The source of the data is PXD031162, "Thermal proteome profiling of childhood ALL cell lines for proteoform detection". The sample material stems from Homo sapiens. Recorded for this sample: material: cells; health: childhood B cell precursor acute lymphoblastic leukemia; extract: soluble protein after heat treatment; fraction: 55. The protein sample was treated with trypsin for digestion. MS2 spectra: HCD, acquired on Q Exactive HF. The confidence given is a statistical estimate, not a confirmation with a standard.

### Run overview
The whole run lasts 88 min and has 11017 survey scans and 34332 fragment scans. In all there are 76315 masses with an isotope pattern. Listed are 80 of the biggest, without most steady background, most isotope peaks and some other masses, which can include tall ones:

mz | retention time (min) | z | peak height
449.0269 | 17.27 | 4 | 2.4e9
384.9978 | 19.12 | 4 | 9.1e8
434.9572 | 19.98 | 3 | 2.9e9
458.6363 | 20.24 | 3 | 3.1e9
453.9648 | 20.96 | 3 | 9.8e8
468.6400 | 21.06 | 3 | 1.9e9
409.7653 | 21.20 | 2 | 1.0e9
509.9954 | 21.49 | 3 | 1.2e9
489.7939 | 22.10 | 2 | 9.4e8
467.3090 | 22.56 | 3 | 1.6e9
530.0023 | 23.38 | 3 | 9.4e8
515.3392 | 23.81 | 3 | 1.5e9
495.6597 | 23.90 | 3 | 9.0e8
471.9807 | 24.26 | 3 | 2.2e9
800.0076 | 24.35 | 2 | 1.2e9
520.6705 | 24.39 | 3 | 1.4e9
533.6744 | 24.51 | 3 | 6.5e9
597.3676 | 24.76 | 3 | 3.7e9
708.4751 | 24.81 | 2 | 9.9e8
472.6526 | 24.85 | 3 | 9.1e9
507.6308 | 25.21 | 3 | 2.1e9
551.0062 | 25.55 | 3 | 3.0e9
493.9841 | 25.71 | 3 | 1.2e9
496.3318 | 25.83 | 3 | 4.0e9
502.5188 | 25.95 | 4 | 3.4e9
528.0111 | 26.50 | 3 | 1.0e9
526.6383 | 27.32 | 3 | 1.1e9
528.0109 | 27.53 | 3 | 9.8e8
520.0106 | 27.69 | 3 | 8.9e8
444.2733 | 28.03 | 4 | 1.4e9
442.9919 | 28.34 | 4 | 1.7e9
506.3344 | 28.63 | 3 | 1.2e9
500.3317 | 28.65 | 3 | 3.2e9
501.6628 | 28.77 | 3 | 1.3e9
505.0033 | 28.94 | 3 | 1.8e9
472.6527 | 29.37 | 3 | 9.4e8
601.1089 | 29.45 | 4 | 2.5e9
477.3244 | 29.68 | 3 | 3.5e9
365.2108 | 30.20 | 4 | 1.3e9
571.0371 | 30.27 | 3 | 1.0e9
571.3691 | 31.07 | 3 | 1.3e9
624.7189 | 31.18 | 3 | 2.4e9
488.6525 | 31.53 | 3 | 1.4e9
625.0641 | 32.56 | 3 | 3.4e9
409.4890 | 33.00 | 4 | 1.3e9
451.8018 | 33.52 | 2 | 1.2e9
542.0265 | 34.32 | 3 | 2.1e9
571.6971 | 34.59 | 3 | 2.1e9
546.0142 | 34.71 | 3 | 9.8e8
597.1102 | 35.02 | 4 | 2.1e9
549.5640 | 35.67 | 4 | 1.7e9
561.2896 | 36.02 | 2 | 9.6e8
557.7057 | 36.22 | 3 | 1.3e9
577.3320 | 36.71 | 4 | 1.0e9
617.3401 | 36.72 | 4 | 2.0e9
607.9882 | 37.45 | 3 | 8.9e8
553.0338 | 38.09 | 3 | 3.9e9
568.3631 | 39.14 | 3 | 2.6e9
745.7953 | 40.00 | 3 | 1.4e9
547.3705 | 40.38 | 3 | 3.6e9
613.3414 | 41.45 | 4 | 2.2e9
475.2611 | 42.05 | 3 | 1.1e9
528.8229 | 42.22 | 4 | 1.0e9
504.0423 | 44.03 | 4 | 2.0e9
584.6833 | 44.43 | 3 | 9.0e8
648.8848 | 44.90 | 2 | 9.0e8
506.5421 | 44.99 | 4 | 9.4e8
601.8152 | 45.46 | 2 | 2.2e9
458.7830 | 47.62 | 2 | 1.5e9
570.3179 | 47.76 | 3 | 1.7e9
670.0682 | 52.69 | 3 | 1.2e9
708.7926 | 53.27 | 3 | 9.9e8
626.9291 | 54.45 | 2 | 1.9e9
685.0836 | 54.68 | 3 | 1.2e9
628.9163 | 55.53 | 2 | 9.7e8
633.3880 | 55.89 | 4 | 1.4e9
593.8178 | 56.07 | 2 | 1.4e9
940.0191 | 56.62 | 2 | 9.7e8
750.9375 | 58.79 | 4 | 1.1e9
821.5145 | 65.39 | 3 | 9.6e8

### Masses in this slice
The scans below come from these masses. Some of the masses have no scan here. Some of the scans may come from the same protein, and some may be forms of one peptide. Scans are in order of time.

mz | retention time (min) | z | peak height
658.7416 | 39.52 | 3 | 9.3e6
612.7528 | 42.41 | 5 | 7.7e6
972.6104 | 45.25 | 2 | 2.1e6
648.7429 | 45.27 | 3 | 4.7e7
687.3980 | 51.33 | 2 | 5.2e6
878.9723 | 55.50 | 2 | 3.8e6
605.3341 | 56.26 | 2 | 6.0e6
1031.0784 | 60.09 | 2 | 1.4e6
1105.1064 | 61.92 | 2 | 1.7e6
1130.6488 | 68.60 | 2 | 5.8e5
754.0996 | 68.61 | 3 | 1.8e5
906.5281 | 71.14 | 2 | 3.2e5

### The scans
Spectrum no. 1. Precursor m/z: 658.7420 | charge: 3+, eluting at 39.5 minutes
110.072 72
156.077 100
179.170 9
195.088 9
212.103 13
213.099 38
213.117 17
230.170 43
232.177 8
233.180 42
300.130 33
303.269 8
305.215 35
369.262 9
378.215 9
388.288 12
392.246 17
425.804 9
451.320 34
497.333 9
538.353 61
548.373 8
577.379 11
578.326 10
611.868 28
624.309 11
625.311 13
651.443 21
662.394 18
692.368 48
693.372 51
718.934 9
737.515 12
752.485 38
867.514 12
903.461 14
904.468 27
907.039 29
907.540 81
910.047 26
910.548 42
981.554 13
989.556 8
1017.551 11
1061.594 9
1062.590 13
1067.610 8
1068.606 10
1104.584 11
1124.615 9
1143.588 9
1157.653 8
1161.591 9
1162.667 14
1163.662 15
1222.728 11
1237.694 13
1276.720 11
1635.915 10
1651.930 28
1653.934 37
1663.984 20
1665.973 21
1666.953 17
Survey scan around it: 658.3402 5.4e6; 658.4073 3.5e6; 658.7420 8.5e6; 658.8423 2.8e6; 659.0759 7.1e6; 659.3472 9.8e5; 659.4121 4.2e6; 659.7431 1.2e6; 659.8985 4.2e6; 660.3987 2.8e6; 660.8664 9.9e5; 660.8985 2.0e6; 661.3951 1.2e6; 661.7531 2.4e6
Shortlist:
1. (+304.21)-K(+304.21)LE(+14.02)NDTISK(+304.21) [0.90]
Protein: Coiled-coil domain-containing protein 6 (CCDC6, Q16204)
Fragment annotation: {"538.353": "y2", "752.485": "y4", "305.215": "tag ion", "451.320": "y1", "611.868": "b5²⁺", "651.443": "y3", "662.394": "b6²⁺", "1237.694": "y8", "981.554": "y6", "867.514": "y5", "737.515": "b1", "1222.728": "b5", "1124.615": "y7", "425.804": "b2²⁺", "497.333": "b3²⁺", "369.262": "b1²⁺", "718.934": "b7²⁺"}

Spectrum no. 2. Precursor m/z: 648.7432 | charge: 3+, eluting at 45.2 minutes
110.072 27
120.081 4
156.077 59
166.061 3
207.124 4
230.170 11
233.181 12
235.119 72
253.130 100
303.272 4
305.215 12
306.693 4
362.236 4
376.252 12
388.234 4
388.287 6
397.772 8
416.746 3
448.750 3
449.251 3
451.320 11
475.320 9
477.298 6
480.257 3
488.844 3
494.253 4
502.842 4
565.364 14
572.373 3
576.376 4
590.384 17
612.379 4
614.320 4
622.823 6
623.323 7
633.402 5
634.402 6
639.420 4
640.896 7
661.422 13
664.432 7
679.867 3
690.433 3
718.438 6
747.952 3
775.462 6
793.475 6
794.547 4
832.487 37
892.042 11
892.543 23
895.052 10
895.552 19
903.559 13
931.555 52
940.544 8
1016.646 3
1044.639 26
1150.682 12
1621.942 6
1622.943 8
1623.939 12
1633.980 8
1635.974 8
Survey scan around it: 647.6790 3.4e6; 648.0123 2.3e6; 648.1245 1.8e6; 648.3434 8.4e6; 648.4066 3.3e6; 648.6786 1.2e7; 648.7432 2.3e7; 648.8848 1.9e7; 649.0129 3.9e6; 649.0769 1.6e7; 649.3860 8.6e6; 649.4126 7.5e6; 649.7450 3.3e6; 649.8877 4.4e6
Shortlist:
1. (+304.21)-GK(+304.21)PIFEVNK(+304.21) [0.90]
Protein: SCY1-like protein 2 (SCYL2, Q6P3W7)
Fragment annotation: {"565.364": "y2", "305.215": "tag ion", "1150.682": "y7", "451.320": "y1", "940.544": "y5", "397.772": "b2²⁺", "640.896": "b6²⁺", "664.432": "y3", "775.462": "y4-H2O", "793.475": "y4", "120.081": "Imm-F", "362.236": "b1", "388.234": "y4-H2O²⁺", "794.547": "b2", "576.376": "b5²⁺", "502.842": "b4²⁺", "690.433": "b7²⁺"}

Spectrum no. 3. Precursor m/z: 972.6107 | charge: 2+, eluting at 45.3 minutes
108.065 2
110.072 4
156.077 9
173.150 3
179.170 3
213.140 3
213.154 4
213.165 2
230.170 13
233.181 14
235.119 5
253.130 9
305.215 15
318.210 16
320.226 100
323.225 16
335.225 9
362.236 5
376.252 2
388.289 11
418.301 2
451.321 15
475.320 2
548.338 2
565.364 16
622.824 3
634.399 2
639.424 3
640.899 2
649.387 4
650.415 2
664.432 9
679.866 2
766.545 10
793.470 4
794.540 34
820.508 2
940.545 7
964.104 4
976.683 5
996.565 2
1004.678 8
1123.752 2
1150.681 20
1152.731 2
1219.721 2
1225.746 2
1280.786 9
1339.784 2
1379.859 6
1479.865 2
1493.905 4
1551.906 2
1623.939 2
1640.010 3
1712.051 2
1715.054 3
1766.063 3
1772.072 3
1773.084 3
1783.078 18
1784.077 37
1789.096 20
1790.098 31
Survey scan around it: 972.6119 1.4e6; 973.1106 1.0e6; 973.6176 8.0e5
The same neutral mass as scan 2, at another charge and at about the same time. Recurring here: scan 2's b2, b6²⁺, y1, y2, y3, y4, y5 and y7.
Shortlist:
1. (+304.21)-GK(+304.21)PIFEVNK(+304.21) [0.99]
Protein: SCY1-like protein 2 (SCYL2, Q6P3W7)
Fragment annotation: {"794.540": "b2", "1150.681": "y7", "565.364": "y2", "451.321": "y1", "305.215": "tag ion", "766.545": "a2", "1280.786": "b6", "664.432": "y3", "1004.678": "b4", "940.545": "y5", "1379.859": "b7", "976.683": "a4", "362.236": "b1", "1493.905": "b8", "964.104": "parent-NH3²⁺", "793.470": "y4", "640.899": "b6²⁺", "548.338": "y2-NH3"}

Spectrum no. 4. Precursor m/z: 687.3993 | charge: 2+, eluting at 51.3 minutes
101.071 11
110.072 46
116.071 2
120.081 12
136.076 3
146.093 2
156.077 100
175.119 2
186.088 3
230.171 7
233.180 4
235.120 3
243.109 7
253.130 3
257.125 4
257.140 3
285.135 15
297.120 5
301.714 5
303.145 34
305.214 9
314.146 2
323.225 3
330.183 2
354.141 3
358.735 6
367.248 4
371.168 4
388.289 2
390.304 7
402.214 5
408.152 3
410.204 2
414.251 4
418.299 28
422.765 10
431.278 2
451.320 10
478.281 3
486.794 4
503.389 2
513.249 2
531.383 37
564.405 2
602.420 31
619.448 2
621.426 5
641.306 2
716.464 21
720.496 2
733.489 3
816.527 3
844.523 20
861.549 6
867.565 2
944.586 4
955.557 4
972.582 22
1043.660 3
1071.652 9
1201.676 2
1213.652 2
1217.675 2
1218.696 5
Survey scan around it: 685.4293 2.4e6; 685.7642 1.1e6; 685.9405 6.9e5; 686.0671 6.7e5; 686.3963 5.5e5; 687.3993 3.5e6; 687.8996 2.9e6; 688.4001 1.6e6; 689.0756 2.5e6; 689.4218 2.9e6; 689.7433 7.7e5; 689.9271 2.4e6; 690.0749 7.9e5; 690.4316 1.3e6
Shortlist:
1. (+304.21)-LLANQQVFH [0.99]
Protein: LIM domain and actin-binding protein 1 (LIMA1, Q9UHB6)
Fragment annotation: {"156.077": "y1", "110.072": "Imm-H", "531.383": "b2", "303.145": "y2", "602.420": "b3", "418.299": "b1", "972.582": "b6", "716.464": "b4", "844.523": "b5", "285.135": "y2-H2O", "120.081": "Imm-F", "101.071": "Imm-Q", "1071.652": "b7", "305.214": "tag ion", "390.304": "a1", "243.109": "int NQ", "402.214": "y3", "955.557": "b6-NH3", "257.125": "y4-NH3²⁺", "371.168": "int NQQ", "944.586": "a6", "186.088": "int AN", "816.527": "a5", "1043.660": "a7", "314.146": "int ANQ", "513.249": "y4-NH3", "503.389": "a2", "641.306": "y5-NH3"}

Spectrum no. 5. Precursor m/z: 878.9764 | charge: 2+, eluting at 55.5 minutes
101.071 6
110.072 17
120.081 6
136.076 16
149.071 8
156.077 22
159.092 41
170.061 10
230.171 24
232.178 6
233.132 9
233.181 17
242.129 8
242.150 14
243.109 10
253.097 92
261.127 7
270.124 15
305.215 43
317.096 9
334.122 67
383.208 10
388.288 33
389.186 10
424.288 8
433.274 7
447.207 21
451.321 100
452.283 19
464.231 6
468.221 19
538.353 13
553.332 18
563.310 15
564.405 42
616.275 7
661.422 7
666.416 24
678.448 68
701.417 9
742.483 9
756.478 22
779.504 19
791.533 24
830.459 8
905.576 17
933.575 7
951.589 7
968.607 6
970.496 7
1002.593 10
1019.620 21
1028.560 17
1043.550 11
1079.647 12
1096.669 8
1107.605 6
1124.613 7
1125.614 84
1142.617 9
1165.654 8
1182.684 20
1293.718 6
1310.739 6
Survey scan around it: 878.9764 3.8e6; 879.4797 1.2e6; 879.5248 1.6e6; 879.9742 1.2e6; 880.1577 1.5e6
Shortlist:
1. WM(+15.99)IQYNNLNLK(+304.21) [0.98]
Protein: C-1-tetrahydrofolate synthase, cytoplasmic (MTHFD1, P11586)
Fragment annotation: {"451.321": "y1", "678.448": "y3", "334.122": "b2", "305.215": "tag ion", "564.405": "y2", "159.092": "Imm-W", "791.533": "y4", "1019.620": "y6", "447.207": "b3", "1182.684": "y7", "905.576": "y5", "136.076": "Imm-Y", "270.124": "b2-CH4SO", "383.208": "b3-CH4SO", "1002.593": "y6-NH3", "389.186": "int M(+15.99)IQ", "1165.654": "y7-NH3", "661.422": "y3-NH3", "1310.739": "y8", "101.071": "Imm-Q", "1293.718": "y8-NH3"}

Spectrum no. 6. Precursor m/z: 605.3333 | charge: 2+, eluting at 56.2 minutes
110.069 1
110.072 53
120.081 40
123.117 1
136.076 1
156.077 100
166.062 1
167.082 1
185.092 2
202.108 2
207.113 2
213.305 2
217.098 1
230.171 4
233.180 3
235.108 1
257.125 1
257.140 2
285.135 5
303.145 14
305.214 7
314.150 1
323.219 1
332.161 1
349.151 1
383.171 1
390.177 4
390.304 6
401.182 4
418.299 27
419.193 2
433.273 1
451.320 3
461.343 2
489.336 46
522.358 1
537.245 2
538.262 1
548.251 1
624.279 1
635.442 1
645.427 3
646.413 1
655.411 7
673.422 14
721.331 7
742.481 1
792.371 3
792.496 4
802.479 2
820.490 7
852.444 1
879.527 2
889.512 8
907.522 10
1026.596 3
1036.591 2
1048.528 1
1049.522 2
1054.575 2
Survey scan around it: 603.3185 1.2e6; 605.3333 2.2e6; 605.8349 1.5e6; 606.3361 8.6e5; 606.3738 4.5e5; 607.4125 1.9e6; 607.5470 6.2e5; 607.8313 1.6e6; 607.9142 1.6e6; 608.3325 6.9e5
Shortlist:
1. (+304.21)-LAPSFSFH [0.99]
Protein: Dual specificity tyrosine-phosphorylation-regulated kinase 1A (DYRK1A, Q13627)
Fragment annotation: {"156.077": "y1", "110.072": "Imm-H", "489.336": "b2", "120.081": "Imm-F", "418.299": "b1", "673.422": "b4", "303.145": "y2", "907.522": "b6", "889.512": "b6-H2O", "655.411": "b4-H2O", "820.490": "b5", "721.331": "y6", "305.214": "tag ion", "390.304": "a1", "285.135": "y2-H2O", "792.496": "a5", "390.177": "y3", "792.371": "y7", "645.427": "a4", "461.343": "a2", "185.092": "int PS", "419.193": "int PSFS", "879.527": "a6", "802.479": "b5-H2O", "537.245": "y4", "207.113": "int SF-CO", "167.082": "int PS-H2O", "235.108": "int SF", "314.150": "int PSF-H2O", "217.098": "int SF-H2O", "332.161": "int PSF", "624.279": "y5"}

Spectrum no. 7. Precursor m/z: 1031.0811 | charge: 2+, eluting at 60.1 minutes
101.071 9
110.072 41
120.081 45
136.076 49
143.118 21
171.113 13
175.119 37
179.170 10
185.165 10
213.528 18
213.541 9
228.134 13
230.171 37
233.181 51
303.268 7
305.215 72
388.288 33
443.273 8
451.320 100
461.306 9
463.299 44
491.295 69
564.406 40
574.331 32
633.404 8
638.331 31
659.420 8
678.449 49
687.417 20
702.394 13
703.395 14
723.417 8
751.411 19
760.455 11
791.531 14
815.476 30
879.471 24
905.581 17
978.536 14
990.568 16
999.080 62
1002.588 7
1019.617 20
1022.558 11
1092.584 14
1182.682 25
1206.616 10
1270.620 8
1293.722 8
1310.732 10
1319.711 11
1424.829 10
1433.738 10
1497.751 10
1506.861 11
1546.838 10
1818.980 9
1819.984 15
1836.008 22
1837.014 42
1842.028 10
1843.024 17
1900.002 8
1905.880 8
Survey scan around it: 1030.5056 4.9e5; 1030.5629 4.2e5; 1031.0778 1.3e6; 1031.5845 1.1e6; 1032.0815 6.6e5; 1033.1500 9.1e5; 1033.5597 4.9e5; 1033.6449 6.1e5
Relative to scan 5, the neutral mass is about 304.21 Da heavier. Shared peaks include that scan's y1, y2, y3, y4, y5, y6, y7 and y8. Moved by the same mass: that scan's b2 to 638.331, b3 to 751.411.
Shortlist:
1. (+304.21)-WM(+15.99)IQYNNLNLK(+304.21) [0.99]
Protein: C-1-tetrahydrofolate synthase, cytoplasmic (MTHFD1, P11586)
Fragment annotation: {"451.320": "y1", "305.215": "tag ion", "491.295": "b1", "999.080": "parent-CH4SO²⁺", "136.076": "Imm-Y", "678.449": "y3", "463.299": "a1", "564.406": "y2", "574.331": "b2-CH4SO", "638.331": "b2", "815.476": "b4-CH4SO", "1182.682": "y7", "879.471": "b4", "1019.617": "y6", "687.417": "b3-CH4SO", "751.411": "b3", "905.581": "y5", "978.536": "b5-CH4SO", "1092.584": "b6-CH4SO", "791.531": "y4", "1022.558": "parent-NH3²⁺", "1319.711": "b8-CH4SO", "1506.861": "y10-CH4SO", "1206.616": "b7-CH4SO", "1310.732": "y8", "1497.751": "b9", "1546.838": "b10-CH4SO", "101.071": "Imm-Q", "723.417": "a3", "1270.620": "b7", "1293.722": "y8-NH3", "1002.588": "y6-NH3"}

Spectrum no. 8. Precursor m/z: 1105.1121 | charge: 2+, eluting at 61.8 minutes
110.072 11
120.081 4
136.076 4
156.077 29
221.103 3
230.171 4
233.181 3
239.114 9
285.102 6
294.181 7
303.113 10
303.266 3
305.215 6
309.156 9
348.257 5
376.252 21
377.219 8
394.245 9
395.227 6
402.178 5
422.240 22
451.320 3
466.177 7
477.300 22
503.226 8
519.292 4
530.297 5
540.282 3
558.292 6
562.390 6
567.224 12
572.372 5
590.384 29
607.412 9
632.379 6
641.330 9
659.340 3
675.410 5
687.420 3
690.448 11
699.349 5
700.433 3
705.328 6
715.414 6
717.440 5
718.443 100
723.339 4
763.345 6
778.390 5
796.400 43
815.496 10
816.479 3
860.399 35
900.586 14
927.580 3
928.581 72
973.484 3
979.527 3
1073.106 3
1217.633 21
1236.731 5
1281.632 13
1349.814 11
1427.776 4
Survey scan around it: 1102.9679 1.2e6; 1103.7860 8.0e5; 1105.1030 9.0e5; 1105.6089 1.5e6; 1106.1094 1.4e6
Shortlist:
1. (+304.21)-ATLQPLPPNLPPVTYM(+15.99)H [0.90]
Protein: 2-aminoethanethiol dioxygenase (ADO, Q96SZ5)
Fragment annotation: {"718.443": "b4", "928.581": "b6", "796.400": "y7-CH4SO", "860.399": "y7", "156.077": "y1", "590.384": "b3", "477.300": "b2", "422.240": "int LPPN", "1217.633": "y11-CH4SO", "376.252": "b1", "900.586": "a6", "1281.632": "y11", "567.224": "y4", "110.072": "Imm-H", "1349.814": "b10", "690.448": "a4", "303.113": "y2", "815.496": "b5", "309.156": "int PPN", "239.114": "y2-CH4SO", "503.226": "y4-CH4SO", "294.181": "int PPV", "466.177": "y3", "558.292": "int PPVTY", "632.379": "int PLPPNL", "285.102": "y2-H2O", "705.328": "int PPVTYM(+15.99)", "395.227": "int PPVT", "763.345": "y6", "562.390": "a3", "305.215": "tag ion", "348.257": "a1", "1236.731": "b9", "572.372": "b3-H2O", "699.349": "y6-CH4SO", "402.178": "y3-CH4SO", "136.076": "Imm-Y", "1427.776": "y13-CH4SO", "519.292": "int PLPPN", "700.433": "b4-H2O", "973.484": "y8", "1073.106": "parent-CH4SO²⁺"}

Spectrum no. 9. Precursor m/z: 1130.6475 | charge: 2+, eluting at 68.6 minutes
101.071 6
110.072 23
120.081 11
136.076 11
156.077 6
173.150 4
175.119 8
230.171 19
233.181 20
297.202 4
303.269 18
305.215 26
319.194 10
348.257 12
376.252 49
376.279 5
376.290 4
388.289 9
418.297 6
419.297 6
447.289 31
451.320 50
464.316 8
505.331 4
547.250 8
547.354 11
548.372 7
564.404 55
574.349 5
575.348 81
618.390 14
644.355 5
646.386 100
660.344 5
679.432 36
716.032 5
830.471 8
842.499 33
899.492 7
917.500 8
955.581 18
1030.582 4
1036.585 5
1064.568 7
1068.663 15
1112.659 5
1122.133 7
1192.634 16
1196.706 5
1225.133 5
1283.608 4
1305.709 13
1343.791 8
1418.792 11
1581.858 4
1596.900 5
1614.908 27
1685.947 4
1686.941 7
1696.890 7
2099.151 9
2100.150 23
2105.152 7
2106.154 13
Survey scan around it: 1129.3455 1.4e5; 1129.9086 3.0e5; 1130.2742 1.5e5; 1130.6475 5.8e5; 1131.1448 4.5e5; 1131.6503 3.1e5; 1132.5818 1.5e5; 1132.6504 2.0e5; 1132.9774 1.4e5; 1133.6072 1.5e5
Shortlist:
1. (+304.21)-AAQAPSSFQLLYDLK(+304.21) [0.99]
Protein: C-1-tetrahydrofolate synthase, cytoplasmic (MTHFD1, P11586)
Fragment annotation: {"646.386": "b4", "575.348": "b3", "564.404": "y2", "451.320": "y1", "376.252": "b1", "679.432": "y3", "842.499": "y4", "447.289": "b2", "1614.908": "y11", "305.215": "tag ion", "955.581": "y5", "1192.634": "b9", "1068.663": "y6", "618.390": "a4", "1305.709": "b10", "348.257": "a1", "547.354": "a3", "136.076": "Imm-Y", "1418.792": "b11", "120.081": "Imm-F", "917.500": "b7", "1343.791": "y8", "547.250": "int PSSFQ", "830.471": "b6", "899.492": "b7-H2O", "1122.133": "parent-NH3²⁺", "1686.941": "y12 M+1", "1064.568": "b8", "1696.890": "b13", "101.071": "Imm-Q", "419.297": "a2", "1596.900": "y11-H2O", "1581.858": "b12", "1685.947": "y12"}

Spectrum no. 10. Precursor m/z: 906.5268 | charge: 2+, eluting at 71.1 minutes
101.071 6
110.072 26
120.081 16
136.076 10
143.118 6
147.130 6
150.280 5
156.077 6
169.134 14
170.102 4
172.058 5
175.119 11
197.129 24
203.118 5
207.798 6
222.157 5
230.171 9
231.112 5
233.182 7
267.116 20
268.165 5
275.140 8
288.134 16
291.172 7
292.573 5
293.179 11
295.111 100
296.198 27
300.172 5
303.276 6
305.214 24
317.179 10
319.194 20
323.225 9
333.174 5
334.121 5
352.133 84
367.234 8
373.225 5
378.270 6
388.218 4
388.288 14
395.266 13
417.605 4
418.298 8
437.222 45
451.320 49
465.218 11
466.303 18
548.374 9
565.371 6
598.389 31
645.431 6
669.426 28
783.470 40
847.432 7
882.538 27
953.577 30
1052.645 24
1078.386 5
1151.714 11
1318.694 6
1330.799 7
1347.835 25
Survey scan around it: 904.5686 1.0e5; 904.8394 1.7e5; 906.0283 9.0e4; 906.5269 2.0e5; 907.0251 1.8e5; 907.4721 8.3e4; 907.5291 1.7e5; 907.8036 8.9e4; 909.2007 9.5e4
Shortlist:
1. M(+15.99)FGIPVVVAVNAFK(+304.21) [0.99]
Protein: C-1-tetrahydrofolate synthase, cytoplasmic (MTHFD1, P11586)
Fragment annotation: {"295.111": "b2", "352.133": "b3", "451.320": "y1", "437.222": "a4", "783.470": "y4", "598.389": "y2", "953.577": "y6", "669.426": "y3", "296.198": "int PVV", "882.538": "y5", "1347.835": "y10", "1052.645": "y7", "197.129": "int PV", "305.214": "tag ion", "267.116": "a2", "466.303": "int PVVVA", "288.134": "b3-CH4SO", "120.081": "Imm-F", "169.134": "int PV-CO", "395.266": "int PVVV", "1151.714": "y8", "465.218": "b4", "367.234": "int GIPV", "1330.799": "y10-NH3", "565.371": "int PVVVAV", "334.121": "b3-H2O", "268.165": "int GIP", "231.112": "b2-CH4SO"}

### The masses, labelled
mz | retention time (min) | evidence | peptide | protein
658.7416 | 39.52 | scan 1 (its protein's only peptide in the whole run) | (+304.21)-K(+304.21)LE(+14.02)NDTISK(+304.21) | CCDC6 (rests on one peptide)
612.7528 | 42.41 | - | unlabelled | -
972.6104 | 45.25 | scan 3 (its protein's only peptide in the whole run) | (+304.21)-GK(+304.21)PIFEVNK(+304.21) | SCYL2 (rests on one peptide)
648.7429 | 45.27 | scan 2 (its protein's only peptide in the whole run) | (+304.21)-GK(+304.21)PIFEVNK(+304.21) | SCYL2 (rests on one peptide)
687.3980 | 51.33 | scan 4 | (+304.21)-LLANQQVFH | LIMA1
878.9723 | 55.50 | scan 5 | WM(+15.99)IQYNNLNLK(+304.21) | MTHFD1
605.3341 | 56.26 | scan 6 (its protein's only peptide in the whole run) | (+304.21)-LAPSFSFH | DYRK1A (rests on one peptide)
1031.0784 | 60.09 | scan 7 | (+304.21)-WM(+15.99)IQYNNLNLK(+304.21) | MTHFD1
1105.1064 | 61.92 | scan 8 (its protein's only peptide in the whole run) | (+304.21)-ATLQPLPPNLPPVTYM(+15.99)H | ADO (rests on one peptide)
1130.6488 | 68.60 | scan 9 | (+304.21)-AAQAPSSFQLLYDLK(+304.21) | MTHFD1
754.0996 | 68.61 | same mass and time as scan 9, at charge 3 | (+304.21)-AAQAPSSFQLLYDLK(+304.21) | MTHFD1
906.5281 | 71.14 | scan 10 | M(+15.99)FGIPVVVAVNAFK(+304.21) | MTHFD1

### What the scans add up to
- Scans 5, 7, 9 and 10: 3 peptides of C-1-tetrahydrofolate synthase, cytoplasmic (MTHFD1, P11586). These scans cover residues 303-313, 747-760 and 805-819 of its 935 residues.